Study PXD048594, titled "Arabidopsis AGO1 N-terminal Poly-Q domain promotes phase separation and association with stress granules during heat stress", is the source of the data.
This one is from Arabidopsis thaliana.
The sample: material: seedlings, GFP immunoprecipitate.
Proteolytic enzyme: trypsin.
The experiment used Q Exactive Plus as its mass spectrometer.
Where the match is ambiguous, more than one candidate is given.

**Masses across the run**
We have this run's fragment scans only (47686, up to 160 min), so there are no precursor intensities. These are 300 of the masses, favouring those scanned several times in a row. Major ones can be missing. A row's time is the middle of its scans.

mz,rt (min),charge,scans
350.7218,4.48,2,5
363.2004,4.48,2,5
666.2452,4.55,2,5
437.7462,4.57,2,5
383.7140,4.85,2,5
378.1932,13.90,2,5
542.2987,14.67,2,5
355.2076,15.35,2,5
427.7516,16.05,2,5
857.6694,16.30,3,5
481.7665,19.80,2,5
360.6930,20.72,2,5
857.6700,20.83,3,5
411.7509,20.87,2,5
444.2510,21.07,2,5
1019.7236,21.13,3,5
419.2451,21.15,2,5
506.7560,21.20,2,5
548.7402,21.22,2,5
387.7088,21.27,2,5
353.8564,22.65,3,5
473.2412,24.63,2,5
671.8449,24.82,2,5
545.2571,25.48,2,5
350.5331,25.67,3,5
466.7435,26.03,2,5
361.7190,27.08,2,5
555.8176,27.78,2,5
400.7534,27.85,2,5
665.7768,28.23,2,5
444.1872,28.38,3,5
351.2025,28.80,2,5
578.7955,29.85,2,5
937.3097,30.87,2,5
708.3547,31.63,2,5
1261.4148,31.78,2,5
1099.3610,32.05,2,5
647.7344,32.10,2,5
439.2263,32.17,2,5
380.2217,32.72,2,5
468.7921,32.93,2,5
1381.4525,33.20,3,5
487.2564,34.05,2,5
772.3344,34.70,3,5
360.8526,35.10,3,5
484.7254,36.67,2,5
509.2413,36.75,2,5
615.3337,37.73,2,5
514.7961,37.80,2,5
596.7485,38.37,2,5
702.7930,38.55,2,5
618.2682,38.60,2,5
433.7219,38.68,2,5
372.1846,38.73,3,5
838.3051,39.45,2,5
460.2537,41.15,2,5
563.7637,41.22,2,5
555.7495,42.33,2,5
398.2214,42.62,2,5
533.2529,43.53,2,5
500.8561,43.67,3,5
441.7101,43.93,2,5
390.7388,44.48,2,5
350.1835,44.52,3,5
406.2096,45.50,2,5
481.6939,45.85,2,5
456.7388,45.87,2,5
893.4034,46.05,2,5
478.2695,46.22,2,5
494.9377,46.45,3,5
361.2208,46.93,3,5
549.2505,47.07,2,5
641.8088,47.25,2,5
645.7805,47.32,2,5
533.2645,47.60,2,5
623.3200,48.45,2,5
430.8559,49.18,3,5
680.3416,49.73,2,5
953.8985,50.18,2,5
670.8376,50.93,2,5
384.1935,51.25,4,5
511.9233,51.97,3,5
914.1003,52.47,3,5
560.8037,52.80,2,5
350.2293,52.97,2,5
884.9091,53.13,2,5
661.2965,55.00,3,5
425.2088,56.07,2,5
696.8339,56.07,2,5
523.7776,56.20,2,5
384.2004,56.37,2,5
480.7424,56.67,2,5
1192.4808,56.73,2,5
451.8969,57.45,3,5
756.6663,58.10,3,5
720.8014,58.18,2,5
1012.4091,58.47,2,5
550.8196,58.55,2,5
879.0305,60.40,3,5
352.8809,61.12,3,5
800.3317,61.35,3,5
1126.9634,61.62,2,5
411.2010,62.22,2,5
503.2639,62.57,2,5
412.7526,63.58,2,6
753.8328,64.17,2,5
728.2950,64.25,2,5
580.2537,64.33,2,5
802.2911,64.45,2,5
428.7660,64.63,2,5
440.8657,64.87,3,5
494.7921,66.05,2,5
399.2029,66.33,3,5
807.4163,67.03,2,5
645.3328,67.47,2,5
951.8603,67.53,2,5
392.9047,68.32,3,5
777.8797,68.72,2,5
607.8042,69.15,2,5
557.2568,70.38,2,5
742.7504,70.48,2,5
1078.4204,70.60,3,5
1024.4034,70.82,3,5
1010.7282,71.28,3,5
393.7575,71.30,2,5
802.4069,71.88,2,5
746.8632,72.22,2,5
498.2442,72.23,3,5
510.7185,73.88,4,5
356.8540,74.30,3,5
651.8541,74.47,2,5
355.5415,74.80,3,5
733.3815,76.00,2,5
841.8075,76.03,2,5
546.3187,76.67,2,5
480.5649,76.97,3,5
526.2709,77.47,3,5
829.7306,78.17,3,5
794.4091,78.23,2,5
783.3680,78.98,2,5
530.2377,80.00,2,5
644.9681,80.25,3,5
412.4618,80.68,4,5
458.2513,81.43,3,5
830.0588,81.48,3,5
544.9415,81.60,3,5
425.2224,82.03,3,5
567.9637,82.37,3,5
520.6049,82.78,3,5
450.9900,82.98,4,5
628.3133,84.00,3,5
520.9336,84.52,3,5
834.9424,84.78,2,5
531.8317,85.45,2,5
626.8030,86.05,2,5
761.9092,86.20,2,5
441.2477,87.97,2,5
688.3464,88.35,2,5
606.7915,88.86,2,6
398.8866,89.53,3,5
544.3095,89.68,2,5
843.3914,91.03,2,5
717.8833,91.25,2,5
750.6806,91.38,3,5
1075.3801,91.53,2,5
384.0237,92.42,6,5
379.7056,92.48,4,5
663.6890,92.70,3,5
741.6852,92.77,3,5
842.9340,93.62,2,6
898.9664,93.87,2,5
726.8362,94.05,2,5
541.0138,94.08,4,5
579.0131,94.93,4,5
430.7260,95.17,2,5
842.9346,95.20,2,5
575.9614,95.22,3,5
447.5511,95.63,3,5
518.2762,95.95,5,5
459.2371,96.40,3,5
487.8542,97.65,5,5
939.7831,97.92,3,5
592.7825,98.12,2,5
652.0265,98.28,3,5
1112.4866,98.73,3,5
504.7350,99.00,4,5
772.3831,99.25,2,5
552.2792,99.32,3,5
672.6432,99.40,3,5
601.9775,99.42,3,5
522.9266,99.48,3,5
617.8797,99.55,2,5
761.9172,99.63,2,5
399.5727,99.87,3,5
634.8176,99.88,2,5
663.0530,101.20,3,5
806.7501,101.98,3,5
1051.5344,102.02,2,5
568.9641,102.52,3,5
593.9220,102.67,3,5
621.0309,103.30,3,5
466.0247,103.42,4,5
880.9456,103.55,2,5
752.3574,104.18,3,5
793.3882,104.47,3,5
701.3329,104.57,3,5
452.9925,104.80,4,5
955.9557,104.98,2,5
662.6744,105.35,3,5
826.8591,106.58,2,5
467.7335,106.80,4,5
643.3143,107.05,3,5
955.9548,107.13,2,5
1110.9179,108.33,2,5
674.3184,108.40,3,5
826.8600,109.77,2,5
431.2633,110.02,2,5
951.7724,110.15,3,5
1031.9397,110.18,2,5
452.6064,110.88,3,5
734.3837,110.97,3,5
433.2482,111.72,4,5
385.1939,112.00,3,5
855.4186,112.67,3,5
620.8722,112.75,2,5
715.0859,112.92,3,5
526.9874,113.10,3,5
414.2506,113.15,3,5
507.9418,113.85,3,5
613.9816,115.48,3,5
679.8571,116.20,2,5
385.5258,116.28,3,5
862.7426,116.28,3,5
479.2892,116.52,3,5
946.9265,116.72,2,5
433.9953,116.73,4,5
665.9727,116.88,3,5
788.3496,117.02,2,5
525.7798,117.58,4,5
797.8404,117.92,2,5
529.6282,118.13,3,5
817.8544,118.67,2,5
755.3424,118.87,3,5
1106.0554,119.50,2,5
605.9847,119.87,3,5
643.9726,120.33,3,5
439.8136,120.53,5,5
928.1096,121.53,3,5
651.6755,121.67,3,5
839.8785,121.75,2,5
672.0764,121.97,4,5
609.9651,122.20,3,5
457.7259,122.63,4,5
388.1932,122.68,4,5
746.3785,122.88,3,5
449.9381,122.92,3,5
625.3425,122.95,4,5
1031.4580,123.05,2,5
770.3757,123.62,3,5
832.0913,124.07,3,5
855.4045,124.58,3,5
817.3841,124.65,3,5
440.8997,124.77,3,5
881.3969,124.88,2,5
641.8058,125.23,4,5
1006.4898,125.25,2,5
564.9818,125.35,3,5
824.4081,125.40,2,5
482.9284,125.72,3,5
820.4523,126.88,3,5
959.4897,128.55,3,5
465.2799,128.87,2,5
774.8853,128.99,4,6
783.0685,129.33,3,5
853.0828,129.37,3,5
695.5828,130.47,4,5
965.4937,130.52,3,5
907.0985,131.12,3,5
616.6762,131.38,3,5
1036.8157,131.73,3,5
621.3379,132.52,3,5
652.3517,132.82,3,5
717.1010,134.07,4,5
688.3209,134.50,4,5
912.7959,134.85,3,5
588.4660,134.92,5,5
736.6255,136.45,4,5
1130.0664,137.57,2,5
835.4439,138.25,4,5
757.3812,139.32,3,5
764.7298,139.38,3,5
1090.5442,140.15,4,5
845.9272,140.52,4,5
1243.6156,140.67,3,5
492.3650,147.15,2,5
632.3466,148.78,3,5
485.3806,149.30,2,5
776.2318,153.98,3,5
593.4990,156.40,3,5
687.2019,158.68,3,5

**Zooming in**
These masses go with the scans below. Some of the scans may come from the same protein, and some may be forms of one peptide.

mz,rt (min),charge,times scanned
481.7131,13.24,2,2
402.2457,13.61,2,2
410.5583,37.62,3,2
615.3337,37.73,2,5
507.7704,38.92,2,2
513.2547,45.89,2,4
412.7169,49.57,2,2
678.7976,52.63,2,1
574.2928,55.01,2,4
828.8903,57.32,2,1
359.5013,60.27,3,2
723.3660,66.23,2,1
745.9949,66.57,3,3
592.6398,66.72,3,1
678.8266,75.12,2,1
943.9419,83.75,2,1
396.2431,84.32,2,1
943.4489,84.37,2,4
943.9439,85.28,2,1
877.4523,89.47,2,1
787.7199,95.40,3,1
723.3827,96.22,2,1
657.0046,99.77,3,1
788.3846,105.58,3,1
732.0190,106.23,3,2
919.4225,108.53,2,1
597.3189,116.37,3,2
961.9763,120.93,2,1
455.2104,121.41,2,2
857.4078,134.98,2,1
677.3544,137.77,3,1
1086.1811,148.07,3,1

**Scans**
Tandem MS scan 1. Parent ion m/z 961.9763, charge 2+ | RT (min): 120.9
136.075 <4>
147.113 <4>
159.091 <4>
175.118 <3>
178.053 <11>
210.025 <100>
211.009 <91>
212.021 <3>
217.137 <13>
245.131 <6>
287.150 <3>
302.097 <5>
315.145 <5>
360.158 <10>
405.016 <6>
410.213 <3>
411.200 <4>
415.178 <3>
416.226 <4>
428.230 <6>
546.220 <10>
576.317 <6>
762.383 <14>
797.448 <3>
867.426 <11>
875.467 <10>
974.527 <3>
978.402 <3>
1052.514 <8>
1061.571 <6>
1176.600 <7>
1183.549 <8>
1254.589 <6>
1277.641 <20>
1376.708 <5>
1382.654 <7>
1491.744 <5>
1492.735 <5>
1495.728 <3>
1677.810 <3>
Ion assignments: 175.118: y1, 867.426: y9, 1052.514: y12, 1183.549: y13, 1254.589: y14, 1382.654: y15, 1495.728: y16, 315.145: b2, 428.230: b3, 410.213: b3-H2O, 411.200: b3-NH3, 287.150: a2, 159.091: imm. W
Ranking:
1. QWLIQAMGGAPSGPEAGPR (very likely, 90%)
Source protein: Sodium/calcium exchanger NCL (NCL, Q8L636)
Apparently also in the isolation window: MLDADVTDSVIGEGC(+57.02)VIK/2 at m/z 961.47, with 147.113: y1, 245.131: b2, 360.158: b3, 546.220: b5, 576.317: y5, 762.383: y7, 875.467: y8, 974.527: y9, 1061.571: y10, 1176.600: y11, 1277.641: y12, 1376.708: y13, 1491.744: y14, 1677.810: y16

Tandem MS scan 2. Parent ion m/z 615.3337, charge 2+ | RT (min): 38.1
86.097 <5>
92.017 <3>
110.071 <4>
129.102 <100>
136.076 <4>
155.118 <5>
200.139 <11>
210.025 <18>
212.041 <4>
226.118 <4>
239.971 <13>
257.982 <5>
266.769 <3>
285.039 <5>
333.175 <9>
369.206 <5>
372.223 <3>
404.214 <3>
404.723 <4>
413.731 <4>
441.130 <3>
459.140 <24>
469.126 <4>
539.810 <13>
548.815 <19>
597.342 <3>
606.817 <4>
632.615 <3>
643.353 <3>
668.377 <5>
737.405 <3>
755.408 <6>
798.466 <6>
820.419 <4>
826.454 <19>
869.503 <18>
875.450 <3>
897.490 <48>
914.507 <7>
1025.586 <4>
Ion assignments: 333.175: y3, 404.214: y4, 597.342: b6, 668.377: b7, 755.408: b8, 826.454: b9, 413.731: b9++, 897.490: b10, 1025.586: b11, 548.815: b12++, 737.405: b8-H2O, 369.206: b8-H2O++, 404.723: b9-H2O++, 539.810: b12-H2O++, 606.817: prec-NH3++, 86.097: imm. L/I
Ranking:
1. LRGQAAASAAKAD (near certain, 99%)
Source protein: Large ribosomal subunit protein uL2z (RPL8A, P46286)

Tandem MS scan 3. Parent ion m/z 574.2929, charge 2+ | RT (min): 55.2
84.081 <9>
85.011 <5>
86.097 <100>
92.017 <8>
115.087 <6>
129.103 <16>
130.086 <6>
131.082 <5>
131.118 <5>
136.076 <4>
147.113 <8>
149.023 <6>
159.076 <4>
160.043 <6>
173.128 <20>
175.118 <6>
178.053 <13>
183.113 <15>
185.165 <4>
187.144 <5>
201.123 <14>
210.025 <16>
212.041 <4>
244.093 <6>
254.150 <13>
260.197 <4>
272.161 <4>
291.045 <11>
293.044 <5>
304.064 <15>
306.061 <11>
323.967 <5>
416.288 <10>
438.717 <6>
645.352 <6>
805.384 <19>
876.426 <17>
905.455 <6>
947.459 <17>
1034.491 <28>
Ion assignments: 147.113: y1, 260.197: y2, 416.288: y4, 645.352: y6, 805.384: y7, 876.426: y8, 438.717: y8++, 947.459: y9, 1034.491: y10, 201.123: b2, 272.161: b3, 129.103: y1-H2O, 130.086: y1-NH3, 183.113: b2-H2O, 254.150: b3-H2O, 173.128: a2, 131.082: SA-CO internal, 159.076: SA internal, 84.081: imm. K-NH3, 86.097: imm. L/I
Ranking:
1. ISAAC(+57.02)NDGVLK (near certain, 99%)
Source protein: 17.7 kDa class II heat shock protein (HSP17.7, O81822)

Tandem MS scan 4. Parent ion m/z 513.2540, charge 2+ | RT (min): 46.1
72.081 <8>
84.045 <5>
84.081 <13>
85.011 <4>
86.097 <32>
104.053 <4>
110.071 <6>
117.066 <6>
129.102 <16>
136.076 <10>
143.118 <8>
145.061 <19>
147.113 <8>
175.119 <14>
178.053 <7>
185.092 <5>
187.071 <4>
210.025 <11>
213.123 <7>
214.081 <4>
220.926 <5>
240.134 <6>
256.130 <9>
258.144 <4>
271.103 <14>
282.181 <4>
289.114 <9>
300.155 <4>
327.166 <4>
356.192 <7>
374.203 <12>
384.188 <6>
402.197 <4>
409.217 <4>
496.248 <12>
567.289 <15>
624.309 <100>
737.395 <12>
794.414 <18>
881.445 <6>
Ion assignments: 175.119: y1, 409.217: y3, 496.248: y4, 567.289: y5, 624.309: y6, 737.395: y7, 794.414: y8, 881.445: y9, 145.061: b2, 289.114: b4, 402.197: b5, 214.081: b3-H2O, 271.103: b4-H2O, 384.188: b5-H2O, 117.066: a2, 374.203: a5, 240.134: SGL-H2O internal, 258.144: SGL internal, 86.097: imm. L/I, 136.076: imm. Y
Ranking:
1. SGSGLGASYAR (near certain, 99%)
Source protein: Probable pectate lyase 20 (At5g48900, Q93WF1)

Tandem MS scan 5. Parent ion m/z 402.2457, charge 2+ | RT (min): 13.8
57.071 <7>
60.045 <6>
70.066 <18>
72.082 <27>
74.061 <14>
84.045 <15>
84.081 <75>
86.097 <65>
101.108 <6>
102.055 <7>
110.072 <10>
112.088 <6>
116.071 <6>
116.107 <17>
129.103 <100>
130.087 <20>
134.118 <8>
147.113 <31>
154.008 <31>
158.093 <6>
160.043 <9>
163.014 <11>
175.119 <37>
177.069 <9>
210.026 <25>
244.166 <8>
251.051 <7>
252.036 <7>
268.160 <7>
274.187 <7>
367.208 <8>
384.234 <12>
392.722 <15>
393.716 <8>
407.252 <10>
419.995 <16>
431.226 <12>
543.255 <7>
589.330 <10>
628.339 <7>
Ion assignments: no assignments
Ranking: unidentified

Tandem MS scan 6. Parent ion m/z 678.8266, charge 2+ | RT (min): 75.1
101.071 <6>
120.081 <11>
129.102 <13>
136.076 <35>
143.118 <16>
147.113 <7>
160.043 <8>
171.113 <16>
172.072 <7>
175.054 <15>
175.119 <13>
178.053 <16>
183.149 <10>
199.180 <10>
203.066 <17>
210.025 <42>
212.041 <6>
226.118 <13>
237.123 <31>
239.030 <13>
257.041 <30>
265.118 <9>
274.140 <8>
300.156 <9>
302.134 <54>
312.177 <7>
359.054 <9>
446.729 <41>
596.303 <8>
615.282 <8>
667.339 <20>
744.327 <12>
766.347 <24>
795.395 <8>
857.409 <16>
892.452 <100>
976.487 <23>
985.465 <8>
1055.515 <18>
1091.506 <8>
Ion assignments: 147.113: y1, 596.303: y6, 667.339: y7, 795.395: y8, 892.452: y9, 446.729: y9++, 1055.515: y10, 203.066: b2, 302.134: b3, 129.102: y1-H2O, 274.140: a3, 226.118: PQ internal, 101.071: imm. Q, 120.081: imm. F, 136.076: imm. Y
Ranking:
1. SDVYPQASSFGAK (near certain, 99%)
Source protein: RRM domain-containing protein (AN1_LOCUS1429, A0A654EBF5)

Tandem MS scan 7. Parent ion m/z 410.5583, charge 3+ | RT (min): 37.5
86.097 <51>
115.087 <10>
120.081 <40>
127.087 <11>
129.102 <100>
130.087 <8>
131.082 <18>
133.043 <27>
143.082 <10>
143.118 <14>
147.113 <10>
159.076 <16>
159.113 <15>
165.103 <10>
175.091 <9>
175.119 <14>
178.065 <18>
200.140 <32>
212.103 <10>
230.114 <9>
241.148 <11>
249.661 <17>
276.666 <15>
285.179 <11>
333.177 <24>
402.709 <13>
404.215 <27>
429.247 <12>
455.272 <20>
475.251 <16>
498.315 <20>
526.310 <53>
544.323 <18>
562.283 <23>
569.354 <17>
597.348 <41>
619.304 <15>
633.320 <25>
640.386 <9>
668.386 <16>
The same neutral mass as scan 2, in a different charge state. Shared peaks include that scan's b6, b7, y3 and y4.
Ion assignments: 333.177: y3, 404.215: y4, 475.251: y5, 562.283: y6, 633.320: y7, 455.272: b4, 526.310: b5, 597.348: b6, 668.386: b7, 127.087: b2-NH3++, 498.315: a5, 569.354: a6, 640.386: a7, 212.103: AAS-H2O internal, 230.114: AAS internal, 86.097: imm. L/I
Ranking:
1. LRGQAAASAAKAD (near certain, 99%)
Source protein: Large ribosomal subunit protein uL2z (RPL8A, P46286)

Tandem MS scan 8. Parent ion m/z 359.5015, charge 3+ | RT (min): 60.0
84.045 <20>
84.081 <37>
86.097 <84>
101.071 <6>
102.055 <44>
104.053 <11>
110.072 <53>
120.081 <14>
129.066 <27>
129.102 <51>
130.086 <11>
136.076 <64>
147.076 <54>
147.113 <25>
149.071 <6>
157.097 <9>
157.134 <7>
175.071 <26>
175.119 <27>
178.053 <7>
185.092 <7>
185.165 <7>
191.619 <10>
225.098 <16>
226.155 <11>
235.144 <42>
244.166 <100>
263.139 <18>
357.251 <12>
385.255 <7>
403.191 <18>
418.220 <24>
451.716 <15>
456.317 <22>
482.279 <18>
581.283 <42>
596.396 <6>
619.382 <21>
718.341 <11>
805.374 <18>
Ion assignments: 175.119: y1, 418.220: y3, 581.283: y4, 718.341: y5, 805.374: y6, 403.191: y6++, 451.716: y7++, 175.071: b2, 147.076: a2, 110.072: imm. H, 136.076: imm. Y
Ranking:
1. SSPSHYGWR (near certain, 99%)
Source protein: Probable pectate lyase 20 (At5g48900, Q93WF1) (or a close relative)

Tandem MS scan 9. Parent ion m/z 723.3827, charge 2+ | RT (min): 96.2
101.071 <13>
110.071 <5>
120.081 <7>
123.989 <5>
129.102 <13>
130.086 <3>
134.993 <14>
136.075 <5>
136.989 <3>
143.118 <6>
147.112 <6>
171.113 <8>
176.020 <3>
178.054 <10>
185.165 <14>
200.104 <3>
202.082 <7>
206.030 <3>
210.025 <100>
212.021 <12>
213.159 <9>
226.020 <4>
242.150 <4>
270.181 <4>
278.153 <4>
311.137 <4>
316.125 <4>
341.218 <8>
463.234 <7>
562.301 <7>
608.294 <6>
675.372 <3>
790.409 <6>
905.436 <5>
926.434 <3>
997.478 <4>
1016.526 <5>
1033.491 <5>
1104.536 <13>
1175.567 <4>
Ion assignments: no assignments
Ranking: unknown

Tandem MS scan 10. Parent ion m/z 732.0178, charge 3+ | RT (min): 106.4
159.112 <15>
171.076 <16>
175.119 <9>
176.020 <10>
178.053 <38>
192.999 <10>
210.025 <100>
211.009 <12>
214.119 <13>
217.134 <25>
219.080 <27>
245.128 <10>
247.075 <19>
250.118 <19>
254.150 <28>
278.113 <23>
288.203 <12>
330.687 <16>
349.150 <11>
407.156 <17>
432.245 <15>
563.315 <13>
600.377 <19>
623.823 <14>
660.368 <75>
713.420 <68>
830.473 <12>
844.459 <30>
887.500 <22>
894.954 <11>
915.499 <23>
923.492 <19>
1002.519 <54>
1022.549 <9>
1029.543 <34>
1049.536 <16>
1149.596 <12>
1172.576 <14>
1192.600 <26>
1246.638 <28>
Ion assignments: 175.119: y1, 563.315: y5, 660.368: y6, 330.687: y6++, 830.473: y8, 887.500: y9, 1002.519: y10, 1149.596: y11, 1246.638: y12, 623.823: y12++, 247.075: b2, 219.080: a2
Ranking:
1. DMSTVQNATPFN(+0.98)GVAPSTTVR (very likely, 90%)
Source protein: Nitrilase 1 (NIT1, P32961)

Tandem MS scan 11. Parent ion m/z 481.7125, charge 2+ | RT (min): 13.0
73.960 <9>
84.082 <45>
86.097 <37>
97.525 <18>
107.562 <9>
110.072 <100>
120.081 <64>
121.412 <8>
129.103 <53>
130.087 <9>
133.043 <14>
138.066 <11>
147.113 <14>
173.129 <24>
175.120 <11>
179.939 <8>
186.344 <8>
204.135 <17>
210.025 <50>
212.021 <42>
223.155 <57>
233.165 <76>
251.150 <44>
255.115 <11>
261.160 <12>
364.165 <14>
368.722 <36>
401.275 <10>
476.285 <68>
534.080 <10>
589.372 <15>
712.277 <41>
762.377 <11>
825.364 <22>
Ion assignments: 147.113: y1, 204.135: y2, 364.165: y3, 712.277: y6, 825.364: y7, 251.150: b2, 129.103: y1-H2O, 130.087: y1-NH3, 223.155: a2, 84.082: imm. K-NH3, 86.097: imm. L/I, 110.072: imm. H, 133.043: imm. C(cam)
Ranking:
1. HLC(+57.02)STC(+57.02)GK (near certain, 99%)
Source protein: Methionyl-tRNA synthetase (At5g10695, Q8RXY3)

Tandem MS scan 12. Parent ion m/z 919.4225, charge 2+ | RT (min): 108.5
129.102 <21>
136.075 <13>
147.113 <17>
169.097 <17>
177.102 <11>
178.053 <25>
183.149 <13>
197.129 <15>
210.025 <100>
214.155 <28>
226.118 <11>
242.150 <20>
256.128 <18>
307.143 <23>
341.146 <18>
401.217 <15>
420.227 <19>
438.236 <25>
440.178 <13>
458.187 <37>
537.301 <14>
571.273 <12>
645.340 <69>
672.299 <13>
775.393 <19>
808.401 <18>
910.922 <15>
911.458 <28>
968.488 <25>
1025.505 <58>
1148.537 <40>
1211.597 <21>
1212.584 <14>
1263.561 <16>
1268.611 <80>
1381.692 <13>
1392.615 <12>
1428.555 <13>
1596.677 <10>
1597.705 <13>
Ion assignments: 147.113: y1, 307.143: y2, 420.227: y3, 645.340: y5, 808.401: y6, 1148.537: y9, 1263.561: y10, 1392.615: y11, 242.150: b2, 129.102: y1-H2O, 672.299: b6-H2O, 214.155: a2, 910.922: prec-NH3++, 341.146: PNE internal, 136.075: imm. Y
Ranking:
1. QLGFEDPNEYPQLC(+57.02)K (near certain, 99%)
Source protein: Calmodulin calcium-dependent NAD kinase (NADKC, Q0WUY1)

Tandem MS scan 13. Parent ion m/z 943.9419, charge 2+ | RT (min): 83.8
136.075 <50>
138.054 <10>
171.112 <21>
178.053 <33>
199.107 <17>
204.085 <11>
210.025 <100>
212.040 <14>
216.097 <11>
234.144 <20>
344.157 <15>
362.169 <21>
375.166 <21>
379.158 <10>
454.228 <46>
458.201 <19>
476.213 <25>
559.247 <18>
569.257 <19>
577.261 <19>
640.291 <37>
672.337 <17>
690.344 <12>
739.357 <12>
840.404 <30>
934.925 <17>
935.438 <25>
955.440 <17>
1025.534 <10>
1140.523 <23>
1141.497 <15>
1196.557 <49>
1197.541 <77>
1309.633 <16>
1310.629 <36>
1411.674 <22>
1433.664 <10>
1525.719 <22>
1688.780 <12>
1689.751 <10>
Ion assignments: 234.144: y2, 454.228: y4, 569.257: y5, 640.291: y6, 739.357: y7, 840.404: y8, 955.440: y9, 1140.523: y12, 1197.541: y13, 1310.629: y14, 1411.674: y15, 1525.719: y16, 1688.780: y17, 199.107: b2, 362.169: b3, 476.213: b4, 577.261: b5, 690.344: b6, 1433.664: b15, 344.157: b3-H2O, 458.201: b4-H2O, 559.247: b5-H2O, 672.337: b6-H2O, 171.112: a2, 934.925: prec-H2O++, 935.438: prec-NH3++, 216.097: NT internal, 375.166: PYN internal, 379.158: YNT internal, 136.075: imm. Y
Ranking:
1. TPYNTLGGGAN(+0.98)TVADGYSK (near certain, 99%)
Source protein: Aquaporin PIP2-7 (PIP2-7, P93004)

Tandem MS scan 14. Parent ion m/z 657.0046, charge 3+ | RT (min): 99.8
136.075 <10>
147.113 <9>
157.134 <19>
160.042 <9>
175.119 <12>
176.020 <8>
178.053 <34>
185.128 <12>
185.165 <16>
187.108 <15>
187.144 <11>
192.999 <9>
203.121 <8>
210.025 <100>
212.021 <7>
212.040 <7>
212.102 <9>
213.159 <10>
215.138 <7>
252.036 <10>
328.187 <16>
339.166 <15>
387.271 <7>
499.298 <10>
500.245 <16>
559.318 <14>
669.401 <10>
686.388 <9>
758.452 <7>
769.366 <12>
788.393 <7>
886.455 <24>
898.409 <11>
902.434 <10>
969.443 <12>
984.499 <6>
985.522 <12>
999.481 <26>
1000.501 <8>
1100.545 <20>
Ion assignments: 175.119: y1, 387.271: y3, 559.318: y5, 788.393: y7, 902.434: y8, 999.481: y9, 500.245: y9++, 1100.545: y10, 185.128: b2, 157.134: a2, 328.187: DVI internal
Ranking:
1. AIVNSDLGVTPNNDGDVIR (very likely, 90%)
Source protein: Ribosome-recycling factor, chloroplastic (RRF, Q9M1X0)

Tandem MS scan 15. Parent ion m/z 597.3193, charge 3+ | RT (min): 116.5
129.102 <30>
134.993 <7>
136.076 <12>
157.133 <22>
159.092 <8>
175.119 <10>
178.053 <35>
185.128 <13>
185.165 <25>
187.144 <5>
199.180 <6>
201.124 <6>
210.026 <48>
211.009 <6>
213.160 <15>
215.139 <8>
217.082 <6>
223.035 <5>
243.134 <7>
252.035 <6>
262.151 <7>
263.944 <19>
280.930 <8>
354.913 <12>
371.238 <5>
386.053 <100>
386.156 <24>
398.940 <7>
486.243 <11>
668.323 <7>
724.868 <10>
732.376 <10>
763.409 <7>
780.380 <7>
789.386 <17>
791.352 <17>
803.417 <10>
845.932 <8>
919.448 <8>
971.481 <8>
Ion assignments: 175.119: y1, 763.409: y6, 732.376: y13++, 803.417: y15++, 185.128: b2, 157.133: a2
Ranking:
1. ALAATGGDLEKAQEFLR (very likely, 90%)
Source protein: Polyprotein of EF-Ts, chloroplastic (PETs, Q9SZD6)

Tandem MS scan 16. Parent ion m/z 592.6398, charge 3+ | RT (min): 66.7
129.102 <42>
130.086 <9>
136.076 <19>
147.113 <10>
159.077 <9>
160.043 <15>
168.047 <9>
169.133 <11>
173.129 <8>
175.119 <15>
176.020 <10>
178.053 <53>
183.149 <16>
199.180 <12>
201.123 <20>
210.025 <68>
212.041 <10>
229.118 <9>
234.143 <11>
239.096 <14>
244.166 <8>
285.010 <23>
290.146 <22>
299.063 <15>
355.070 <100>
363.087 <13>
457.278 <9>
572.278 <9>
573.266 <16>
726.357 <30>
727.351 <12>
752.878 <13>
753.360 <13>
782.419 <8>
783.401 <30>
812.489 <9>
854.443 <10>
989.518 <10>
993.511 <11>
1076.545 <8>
Ion assignments: 147.113: y1, 234.143: y2, 989.518: y9, 1076.545: y10, 752.878: y14++, 159.077: b2, 572.278: b6, 129.102: y1-H2O, 130.086: y1-NH3, 244.166: a3
Ranking:
1. ASIGNEKSPDESTIISK (very likely, 90%)
Source protein: Pumilio homolog 6, chloroplastic (APUM6, Q9C5E7)

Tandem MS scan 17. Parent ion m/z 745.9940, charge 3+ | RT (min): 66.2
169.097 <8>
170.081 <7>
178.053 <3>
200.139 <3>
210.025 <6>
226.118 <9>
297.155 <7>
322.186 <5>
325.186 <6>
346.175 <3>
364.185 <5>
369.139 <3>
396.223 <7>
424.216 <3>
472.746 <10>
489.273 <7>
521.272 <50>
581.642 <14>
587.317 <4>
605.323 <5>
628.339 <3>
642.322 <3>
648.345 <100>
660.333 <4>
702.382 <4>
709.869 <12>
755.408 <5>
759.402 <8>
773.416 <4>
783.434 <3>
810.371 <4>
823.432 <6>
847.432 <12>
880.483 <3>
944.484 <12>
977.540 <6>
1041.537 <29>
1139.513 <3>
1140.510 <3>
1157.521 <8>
Ion assignments: 702.382: y6
Ranking:
1. C(+57.02)DEGAAEDMRAAQEITPSQ(+0.98)R (long shot, 35%)
2. C(+57.02)DEGAAEDMRAAQEITPSQR picked at isotope +1 (long shot, 5%)
Source protein: Probable xyloglucan endotransglucosylase/hydrolase protein 27 (XTH27, Q8LDS2), if the peptide is right

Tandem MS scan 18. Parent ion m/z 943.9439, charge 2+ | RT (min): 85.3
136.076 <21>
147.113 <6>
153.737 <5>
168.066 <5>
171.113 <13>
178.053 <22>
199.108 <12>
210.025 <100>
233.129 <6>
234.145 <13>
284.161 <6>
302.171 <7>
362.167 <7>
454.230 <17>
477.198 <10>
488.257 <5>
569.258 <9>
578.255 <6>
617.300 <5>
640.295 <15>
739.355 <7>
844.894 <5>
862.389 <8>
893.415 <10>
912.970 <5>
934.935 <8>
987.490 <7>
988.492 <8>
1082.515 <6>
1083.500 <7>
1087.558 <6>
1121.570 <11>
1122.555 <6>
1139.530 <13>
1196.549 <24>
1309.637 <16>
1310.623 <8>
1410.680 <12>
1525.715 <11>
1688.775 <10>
Same precursor as scan 13, but 2 min later. A modification may sit on another residue here, which would move the fragments between the two sites. Shared peaks include scan 13's b3, y2, y4, y5, y6, y7, y16 and y17.
Ion assignments: 147.113: y1, 234.145: y2, 454.230: y4, 569.258: y5, 640.295: y6, 739.355: y7, 1082.515: y11, 1139.530: y12, 1196.549: y13, 1309.637: y14, 1410.680: y15, 1525.715: y16, 1688.775: y17, 844.894: y17++, 893.415: y18++, 199.108: b2, 362.167: b3, 477.198: b4, 578.255: b5, 862.389: b9, 171.113: a2, 934.935: prec-H2O++, 136.076: imm. Y
Ranking:
1. TPYN(+0.98)TLGGGANTVADGYSK (near certain, 99%)
Source protein: Aquaporin PIP2-7 (PIP2-7, P93004)

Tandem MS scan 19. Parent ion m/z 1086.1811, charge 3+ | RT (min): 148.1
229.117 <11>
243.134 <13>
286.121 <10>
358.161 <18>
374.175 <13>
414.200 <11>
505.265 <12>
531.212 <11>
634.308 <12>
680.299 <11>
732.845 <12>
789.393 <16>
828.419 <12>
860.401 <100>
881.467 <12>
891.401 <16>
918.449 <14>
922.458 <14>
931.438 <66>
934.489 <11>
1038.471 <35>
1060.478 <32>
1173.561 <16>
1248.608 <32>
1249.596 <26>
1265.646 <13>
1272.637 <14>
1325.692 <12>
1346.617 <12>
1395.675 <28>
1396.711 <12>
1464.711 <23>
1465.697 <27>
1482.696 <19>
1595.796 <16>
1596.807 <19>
Ion assignments: 505.265: y4, 634.308: y5, 860.401: y7, 931.438: y8, 1060.478: y9, 1173.561: y10, 531.212: b4, 891.401: b7, 1038.471: b8, 1248.608: b10, 1395.675: b11, 1482.696: b12, 1595.796: b13, 1464.711: b12-H2O, 1465.697: b12-NH3, 732.845: b12-H2O++, 789.393: b13-H2O++, 374.175: a3, 229.117: DL internal, 243.134: LE internal, 358.161: DLE internal, 1596.807: b13 M+1
Ranking:
1. (+42.01)-MDLEFGRFPIFSILEDMLEAPEEQTEK (near certain, 99%)
Source protein: 17.7 kDa class II heat shock protein (HSP17.7, O81822)

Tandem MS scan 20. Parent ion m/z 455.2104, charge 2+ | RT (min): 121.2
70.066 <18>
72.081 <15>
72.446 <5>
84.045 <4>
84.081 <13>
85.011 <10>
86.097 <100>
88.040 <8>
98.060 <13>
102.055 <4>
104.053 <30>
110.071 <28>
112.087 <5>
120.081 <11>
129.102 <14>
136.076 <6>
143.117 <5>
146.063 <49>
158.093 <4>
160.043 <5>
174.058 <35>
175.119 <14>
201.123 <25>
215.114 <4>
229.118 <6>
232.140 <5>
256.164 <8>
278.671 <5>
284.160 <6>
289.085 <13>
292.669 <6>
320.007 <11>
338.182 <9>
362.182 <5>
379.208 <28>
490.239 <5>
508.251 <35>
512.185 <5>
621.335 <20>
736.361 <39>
Ion assignments: 175.119: y1, 232.140: y2, 379.208: y3, 508.251: y4, 621.335: y5, 736.361: y6, 174.058: b1, 289.085: b2, 158.093: y1-NH3, 215.114: y2-NH3, 362.182: y3-NH3, 490.239: y4-H2O, 146.063: a1, 201.123: DL-CO internal, 229.118: DL internal, 84.045: imm. E-H2O, 86.097: imm. L/I, 88.040: imm. D, 102.055: imm. E, 104.053: imm. M, 112.087: imm. R-NH3, 120.081: imm. F
Ranking:
1. (+42.01)-MDLEFGR (near certain, 99%)
Source protein: 17.7 kDa class II heat shock protein (HSP17.7, O81822)

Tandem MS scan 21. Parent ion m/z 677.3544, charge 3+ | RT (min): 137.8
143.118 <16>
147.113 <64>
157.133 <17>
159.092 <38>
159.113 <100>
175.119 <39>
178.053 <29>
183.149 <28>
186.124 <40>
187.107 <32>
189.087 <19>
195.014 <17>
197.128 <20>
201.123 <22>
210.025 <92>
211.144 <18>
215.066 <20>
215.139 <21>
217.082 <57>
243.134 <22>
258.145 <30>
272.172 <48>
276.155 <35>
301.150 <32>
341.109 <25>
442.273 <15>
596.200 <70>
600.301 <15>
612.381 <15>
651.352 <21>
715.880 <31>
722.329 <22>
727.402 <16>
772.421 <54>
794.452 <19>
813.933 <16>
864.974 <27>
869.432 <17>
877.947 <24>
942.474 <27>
Ion assignments: 147.113: y1, 276.155: y2, 651.352: y11++, 715.880: y12++, 772.421: y13++, 864.974: y15++, 215.066: b2, 600.301: b6, 877.947: b16++, 942.474: b17++, 258.145: y2-H2O, 727.402: y6-H2O, 341.109: b4-H2O, 869.432: b16-NH3++
Ranking:
1. (+42.01)-GDSGKLEATIDRLLNEEK (very likely, 90%)
Source protein: 26S proteasome non-ATPase regulatory subunit 12 homolog A (RPN5A, Q9FIB6)

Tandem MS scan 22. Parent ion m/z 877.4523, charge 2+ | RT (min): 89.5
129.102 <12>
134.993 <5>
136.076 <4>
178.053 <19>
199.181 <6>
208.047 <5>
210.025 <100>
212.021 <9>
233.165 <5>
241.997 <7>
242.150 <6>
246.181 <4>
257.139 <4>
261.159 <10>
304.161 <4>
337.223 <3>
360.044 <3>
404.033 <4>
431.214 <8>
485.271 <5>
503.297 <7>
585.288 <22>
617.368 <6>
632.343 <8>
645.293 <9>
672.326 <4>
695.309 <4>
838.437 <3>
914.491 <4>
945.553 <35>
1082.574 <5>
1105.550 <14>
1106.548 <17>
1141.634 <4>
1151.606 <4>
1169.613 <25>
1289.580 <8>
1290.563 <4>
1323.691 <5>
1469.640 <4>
Ion assignments: 431.214: y4, 585.288: y6, 672.326: y7, 914.491: b8, 1082.574: b10, 1169.613: b11, 1323.691: b13, 1151.606: b11-H2O, 199.181: a2
Ranking:
1. LIEEVSRSPASPGPLSD (very likely, 90%)
Source protein: Probable inactive receptor kinase At5g16590 (At5g16590, Q9FMD7)

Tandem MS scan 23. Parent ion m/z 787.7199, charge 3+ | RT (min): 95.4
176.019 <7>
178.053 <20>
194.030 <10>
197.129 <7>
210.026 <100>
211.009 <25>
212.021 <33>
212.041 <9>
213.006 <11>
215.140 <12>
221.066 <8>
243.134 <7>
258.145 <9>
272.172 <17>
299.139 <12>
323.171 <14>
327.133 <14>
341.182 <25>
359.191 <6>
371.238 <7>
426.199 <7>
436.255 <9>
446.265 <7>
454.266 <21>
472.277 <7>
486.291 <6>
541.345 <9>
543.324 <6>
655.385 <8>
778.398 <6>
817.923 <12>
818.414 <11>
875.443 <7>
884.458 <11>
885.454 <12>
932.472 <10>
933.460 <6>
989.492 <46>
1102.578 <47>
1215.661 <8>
Ion assignments: 446.265: y4, 543.324: y5, 327.133: b2, 426.199: b3, 371.238: y3-H2O, 299.139: a2
Ranking:
1. YYVVSDPNDDNPVNPKPGTLR picked at isotope +1 (long shot, 25%)
2. YYVVSDPN(+0.98)DDNPVNPKPGTLR (long shot, 10%)
3. YYVVSDPNDDNPVN(+0.98)PKPGTLR (long shot, 10%)
4. YYVVSDPNDDN(+0.98)PVNPKPGTLR (long shot, 5%)
Source protein: Probable pectate lyase 20 (At5g48900, Q93WF1), if the peptide is right

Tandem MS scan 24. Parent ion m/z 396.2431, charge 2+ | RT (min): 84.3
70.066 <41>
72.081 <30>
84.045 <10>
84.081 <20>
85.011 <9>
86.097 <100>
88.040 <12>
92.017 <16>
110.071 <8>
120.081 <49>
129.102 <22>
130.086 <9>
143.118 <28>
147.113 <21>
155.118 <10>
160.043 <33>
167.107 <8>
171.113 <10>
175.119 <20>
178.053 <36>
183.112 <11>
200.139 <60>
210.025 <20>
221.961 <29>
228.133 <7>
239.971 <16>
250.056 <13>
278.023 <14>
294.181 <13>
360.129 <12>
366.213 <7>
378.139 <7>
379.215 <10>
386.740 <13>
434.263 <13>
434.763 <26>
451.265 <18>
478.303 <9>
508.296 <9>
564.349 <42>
Ion assignments: no assignments
Ranking: no reliable match

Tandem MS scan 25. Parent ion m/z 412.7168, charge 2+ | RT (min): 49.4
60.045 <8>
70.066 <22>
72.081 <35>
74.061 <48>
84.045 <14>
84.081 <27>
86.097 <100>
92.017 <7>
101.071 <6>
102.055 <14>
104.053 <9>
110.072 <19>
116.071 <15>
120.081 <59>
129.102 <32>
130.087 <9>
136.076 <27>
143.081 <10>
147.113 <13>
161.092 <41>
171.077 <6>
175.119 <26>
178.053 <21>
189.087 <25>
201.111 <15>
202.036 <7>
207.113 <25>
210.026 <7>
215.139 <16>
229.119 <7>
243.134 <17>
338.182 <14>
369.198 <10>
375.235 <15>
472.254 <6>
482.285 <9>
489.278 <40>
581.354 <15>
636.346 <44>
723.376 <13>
Ion assignments: 175.119: y1, 375.235: y3, 489.278: y4, 636.346: y5, 723.376: y6, 189.087: b2, 472.254: y4-NH3, 171.077: b2-H2O, 74.061: a1, 161.092: a2, 60.045: imm. S, 86.097: imm. L/I, 120.081: imm. F
Ranking:
1. TSFNSIR (near certain, 99%)
Source protein: Ribosome-recycling factor, chloroplastic (RRF, Q9M1X0)

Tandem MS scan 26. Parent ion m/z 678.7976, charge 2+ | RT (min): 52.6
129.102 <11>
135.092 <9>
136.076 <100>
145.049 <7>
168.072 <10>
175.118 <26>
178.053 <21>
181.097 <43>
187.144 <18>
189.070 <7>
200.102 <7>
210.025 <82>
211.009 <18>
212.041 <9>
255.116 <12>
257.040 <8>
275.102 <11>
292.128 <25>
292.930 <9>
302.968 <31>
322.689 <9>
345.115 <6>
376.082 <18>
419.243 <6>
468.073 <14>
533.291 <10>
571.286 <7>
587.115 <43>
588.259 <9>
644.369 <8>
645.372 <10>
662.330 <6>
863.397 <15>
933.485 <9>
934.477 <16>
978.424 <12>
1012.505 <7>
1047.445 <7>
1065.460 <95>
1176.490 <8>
Ion assignments: 175.118: y1, 419.243: y3, 533.291: y4, 662.330: y5, 863.397: y7, 978.424: y8, 1065.460: y9, 292.128: b2, 1047.445: y9-H2O, 1176.490: y10-NH3, 588.259: y10-H2O++, 275.102: b2-NH3, 136.076: imm. Y
Ranking:
1. YQSDSNENMIR (near certain, 99%)
Source protein: Probable inactive receptor kinase At5g16590 (At5g16590, Q9FMD7)

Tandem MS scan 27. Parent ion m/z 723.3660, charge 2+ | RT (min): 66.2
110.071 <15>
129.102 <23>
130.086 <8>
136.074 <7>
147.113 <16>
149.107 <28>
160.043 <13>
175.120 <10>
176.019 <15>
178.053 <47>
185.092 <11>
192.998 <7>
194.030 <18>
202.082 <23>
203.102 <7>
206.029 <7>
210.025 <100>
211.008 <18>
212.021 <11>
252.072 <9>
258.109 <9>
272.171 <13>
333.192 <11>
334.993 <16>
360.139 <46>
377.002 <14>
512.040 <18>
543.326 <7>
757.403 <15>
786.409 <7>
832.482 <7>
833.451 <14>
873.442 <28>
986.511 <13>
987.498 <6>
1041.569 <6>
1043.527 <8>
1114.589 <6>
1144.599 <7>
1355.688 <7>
Ion assignments: 175.120: y1, 272.171: y2, 543.326: y5, 786.409: y7, 873.442: y8, 986.511: y9, 1114.589: y10, 203.102: b2, 185.092: b2-H2O
Ranking:
1. TTEQLSNEGLTPR (near certain, 99%)
Source protein: Callose synthase 12 (CALS12, Q9ZT82)

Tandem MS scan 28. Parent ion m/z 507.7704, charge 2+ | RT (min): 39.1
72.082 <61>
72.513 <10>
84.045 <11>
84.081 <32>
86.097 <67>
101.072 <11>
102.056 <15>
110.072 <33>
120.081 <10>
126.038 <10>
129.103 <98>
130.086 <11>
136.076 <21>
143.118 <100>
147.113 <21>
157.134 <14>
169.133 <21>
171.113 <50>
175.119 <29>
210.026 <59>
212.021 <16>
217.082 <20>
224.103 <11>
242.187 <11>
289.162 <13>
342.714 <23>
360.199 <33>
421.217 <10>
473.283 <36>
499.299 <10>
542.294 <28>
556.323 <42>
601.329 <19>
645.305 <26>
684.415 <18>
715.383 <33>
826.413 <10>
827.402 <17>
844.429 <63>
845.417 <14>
Ion assignments: 175.119: y1, 289.162: y2, 360.199: y3, 473.283: y4, 715.383: y6, 844.429: y7, 171.113: b2, 826.413: y7-H2O, 827.402: y7-NH3, 143.118: a2, 72.082: imm. V, 84.045: imm. E-H2O, 86.097: imm. L/I, 101.072: imm. Q, 102.056: imm. E
Ranking:
1. AVENQLANR (near certain, 99%)
Source protein: OVARIAN TUMOR DOMAIN-containing deubiquitinating enzyme 5 (OTU5, Q9LYC7)

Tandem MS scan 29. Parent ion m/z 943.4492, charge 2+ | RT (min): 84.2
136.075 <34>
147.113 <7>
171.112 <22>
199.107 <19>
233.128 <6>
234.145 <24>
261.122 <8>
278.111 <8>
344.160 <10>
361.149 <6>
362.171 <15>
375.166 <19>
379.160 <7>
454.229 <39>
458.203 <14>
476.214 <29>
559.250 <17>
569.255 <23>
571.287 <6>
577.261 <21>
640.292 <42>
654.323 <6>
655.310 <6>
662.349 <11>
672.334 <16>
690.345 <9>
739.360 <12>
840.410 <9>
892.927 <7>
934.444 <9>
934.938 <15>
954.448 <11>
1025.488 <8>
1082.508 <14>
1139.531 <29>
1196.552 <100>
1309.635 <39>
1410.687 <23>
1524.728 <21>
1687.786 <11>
Compared with scan 13, the neutral mass is about 0.99 Da lighter. The peaks in common include scan 13's b5, b6, y2, y4, y5, y6, y7 and y8. Moved by the same mass: scan 13's y9 to 954.448, y12 to 1139.531, y13 to 1196.552, y14 to 1309.635, y15 to 1410.687.
Ion assignments: 147.113: y1, 234.145: y2, 454.229: y4, 569.255: y5, 640.292: y6, 739.360: y7, 840.410: y8, 954.448: y9, 1025.488: y10, 1082.508: y11, 1139.531: y12, 1196.552: y13, 1309.635: y14, 1410.687: y15, 1524.728: y16, 1687.786: y17, 892.927: y18++, 199.107: b2, 362.171: b3, 476.214: b4, 577.261: b5, 690.345: b6, 344.160: b3-H2O, 458.203: b4-H2O, 559.250: b5-H2O, 672.334: b6-H2O, 171.112: a2, 662.349: a6, 934.444: prec-H2O++, 934.938: prec-NH3++, 233.128: PY-CO internal, 261.122: PY internal, 278.111: YN internal, 361.149: YNT-H2O internal, 375.166: PYN internal, 379.160: YNT internal, 136.075: imm. Y
Ranking:
1. TPYNTLGGGANTVADGYSK (near certain, 99%)
Source protein: Aquaporin PIP2-7 (PIP2-7, P93004)

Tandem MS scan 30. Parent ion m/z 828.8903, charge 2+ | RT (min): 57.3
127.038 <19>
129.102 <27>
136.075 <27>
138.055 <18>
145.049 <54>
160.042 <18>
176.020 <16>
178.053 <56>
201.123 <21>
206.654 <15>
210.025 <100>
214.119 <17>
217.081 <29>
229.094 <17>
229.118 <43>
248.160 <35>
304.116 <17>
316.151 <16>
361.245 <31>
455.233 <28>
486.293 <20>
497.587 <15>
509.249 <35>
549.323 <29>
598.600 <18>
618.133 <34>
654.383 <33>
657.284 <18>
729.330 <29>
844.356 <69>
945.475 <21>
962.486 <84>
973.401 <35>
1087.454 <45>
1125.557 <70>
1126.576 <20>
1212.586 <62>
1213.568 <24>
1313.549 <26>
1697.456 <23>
Ion assignments: 248.160: y2, 361.245: y3, 549.323: y5, 962.486: y9, 1125.557: y10, 1212.586: y11, 229.118: b2, 316.151: b3, 129.102: y1-H2O, 945.475: y9-NH3, 201.123: a2, 304.116: SES internal, 136.075: imm. Y
Ranking:
1. LDSESYGNQNSTITK (near certain, 99%)
Source protein: Linoleate 9S-lipoxygenase 1 (LOX1, Q06327)

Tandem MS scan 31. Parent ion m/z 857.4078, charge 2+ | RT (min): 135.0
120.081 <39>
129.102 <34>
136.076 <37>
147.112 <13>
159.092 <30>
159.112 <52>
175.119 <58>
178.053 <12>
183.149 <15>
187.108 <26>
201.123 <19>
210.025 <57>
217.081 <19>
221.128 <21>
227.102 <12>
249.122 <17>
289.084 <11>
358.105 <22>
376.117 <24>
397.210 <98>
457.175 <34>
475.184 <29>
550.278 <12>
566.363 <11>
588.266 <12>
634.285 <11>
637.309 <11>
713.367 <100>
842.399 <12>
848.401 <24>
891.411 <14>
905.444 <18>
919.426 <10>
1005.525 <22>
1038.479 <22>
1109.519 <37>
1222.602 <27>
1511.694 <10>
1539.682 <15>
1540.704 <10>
Ion assignments: 175.119: y1, 550.278: y4, 637.309: y5, 713.367: y12++, 289.084: b2, 376.117: b3, 475.184: b4, 588.266: b5, 1539.682: b13, 891.411: y7-NH3, 1038.479: y8-NH3, 1109.519: y9-NH3, 1222.602: y10-NH3, 358.105: b3-H2O, 457.175: b4-H2O, 1511.694: a13, 848.401: prec-H2O++, 159.112: SV-CO internal, 187.108: SV internal, 120.081: imm. F
Ranking:
1. (+42.01)-MDSVIAFDRSPMFR (near certain, 99%)
Source protein: Probable carboxylesterase 7 (CXE7, Q9ZQ91)

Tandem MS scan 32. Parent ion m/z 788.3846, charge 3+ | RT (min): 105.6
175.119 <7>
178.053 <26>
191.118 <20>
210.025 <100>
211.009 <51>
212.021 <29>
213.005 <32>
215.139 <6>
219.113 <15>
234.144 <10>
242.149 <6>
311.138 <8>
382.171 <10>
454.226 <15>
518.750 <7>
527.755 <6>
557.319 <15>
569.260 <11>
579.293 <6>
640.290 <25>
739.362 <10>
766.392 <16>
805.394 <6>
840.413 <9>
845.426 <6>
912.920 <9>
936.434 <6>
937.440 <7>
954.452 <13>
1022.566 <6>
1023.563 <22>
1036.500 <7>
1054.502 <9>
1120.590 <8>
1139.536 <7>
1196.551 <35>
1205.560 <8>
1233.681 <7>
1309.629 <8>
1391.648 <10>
Against scan 29, this peptide measures about 477.25 Da heavier. Shared peaks include that scan's y5, y6, y7, y8, y9, y12, y13 and y14. Moved by the same mass: that scan's b5 to 1054.502 (b9 here).
Ion assignments: 234.144: y2, 454.226: y4, 569.260: y5, 640.290: y6, 739.362: y7, 840.413: y8, 954.452: y9, 1139.536: y12, 1196.551: y13, 1309.629: y14, 219.113: b2, 579.293: b5, 1054.502: b9, 527.755: b9++, 937.440: y9-NH3, 936.434: b8-NH3, 1036.500: b9-H2O, 518.750: b9-H2O++, 191.118: a2
Ranking:
1. AFMKTPYNTLGGGANTVADGYSK (near certain, 99%)
Source protein: Aquaporin PIP2-7 (PIP2-7, P93004)

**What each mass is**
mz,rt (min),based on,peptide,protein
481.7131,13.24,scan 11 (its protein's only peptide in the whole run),HLC(+57.02)STC(+57.02)GK,Methionyl-tRNA synthetase (Q8RXY3) (rests on one peptide)
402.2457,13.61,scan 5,no label,-
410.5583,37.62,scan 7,LRGQAAASAAKAD,RPL8A
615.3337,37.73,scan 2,LRGQAAASAAKAD,RPL8A
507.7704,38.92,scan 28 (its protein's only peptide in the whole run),AVENQLANR,OTU5 (rests on one peptide)
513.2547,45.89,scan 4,SGSGLGASYAR,At5g48900
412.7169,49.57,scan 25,TSFNSIR,RRF
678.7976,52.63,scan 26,YQSDSNENMIR,At5g16590
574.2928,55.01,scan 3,ISAAC(+57.02)NDGVLK,HSP17.7
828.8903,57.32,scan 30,LDSESYGNQNSTITK,LOX1
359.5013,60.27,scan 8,SSPSHYGWR,At5g48900 (or a close relative)
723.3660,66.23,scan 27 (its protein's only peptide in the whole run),TTEQLSNEGLTPR,CALS12 (rests on one peptide)
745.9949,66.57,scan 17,C(+57.02)DEGAAEDMRAAQEITPSQ(+0.98)R (only a guess),"XTH27, if the peptide is right"
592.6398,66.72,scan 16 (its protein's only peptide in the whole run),ASIGNEKSPDESTIISK,APUM6 (rests on one peptide)
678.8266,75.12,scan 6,SDVYPQASSFGAK,RRM domain-containing protein (A0A654EBF5)
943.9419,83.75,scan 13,TPYNTLGGGAN(+0.98)TVADGYSK,PIP2-7
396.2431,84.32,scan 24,no label,-
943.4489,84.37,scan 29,TPYNTLGGGANTVADGYSK,PIP2-7
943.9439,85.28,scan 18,TPYN(+0.98)TLGGGANTVADGYSK,PIP2-7
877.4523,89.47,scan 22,LIEEVSRSPASPGPLSD,At5g16590
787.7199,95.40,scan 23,YYVVSDPNDDNPVNPKPGTLR picked at isotope +1 (only a guess),"At5g48900, if the peptide is right"
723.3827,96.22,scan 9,no label,-
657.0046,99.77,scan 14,AIVNSDLGVTPNNDGDVIR,RRF
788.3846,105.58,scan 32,AFMKTPYNTLGGGANTVADGYSK,PIP2-7
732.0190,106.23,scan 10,DMSTVQNATPFN(+0.98)GVAPSTTVR,NIT1
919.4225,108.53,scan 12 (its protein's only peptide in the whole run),QLGFEDPNEYPQLC(+57.02)K,NADKC (rests on one peptide)
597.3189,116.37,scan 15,ALAATGGDLEKAQEFLR,PETs
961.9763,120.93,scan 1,QWLIQAMGGAPSGPEAGPR,NCL
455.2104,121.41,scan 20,(+42.01)-MDLEFGR,HSP17.7
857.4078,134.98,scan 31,(+42.01)-MDSVIAFDRSPMFR,CXE7
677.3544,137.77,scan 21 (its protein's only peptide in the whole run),(+42.01)-GDSGKLEATIDRLLNEEK,RPN5A (rests on one peptide)
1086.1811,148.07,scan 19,(+42.01)-MDLEFGRFPIFSILEDMLEAPEEQTEK,HSP17.7

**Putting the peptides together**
- Scans 3, 19 and 20: 3 peptides of 17.7 kDa class II heat shock protein (HSP17.7, O81822). These scans cover residues 1-27 and 124-134 of its 156 residues.
- Scans 4 and 8: 2 peptides of Probable pectate lyase 20 (At5g48900, Q93WF1). These scans cover residues 203-211 and 377-387 of its 417 residues. 1 of the peptides could also come from a close relative. Scan 23 may belong here too.
- Scans 13, 18, 29 and 32: 2 peptides of Aquaporin PIP2-7 (PIP2-7, P93004). These scans cover residues 138-160 of its 280 residues.
- Scans 14 and 25: 2 peptides of Ribosome-recycling factor, chloroplastic (RRF, Q9M1X0). These scans cover residues 112-118 and 171-189 of its 275 residues.
- Scans 22 and 26: 2 peptides of Probable inactive receptor kinase At5g16590 (At5g16590, Q9FMD7). These scans cover residues 574-584 and 609-625 of its 625 residues.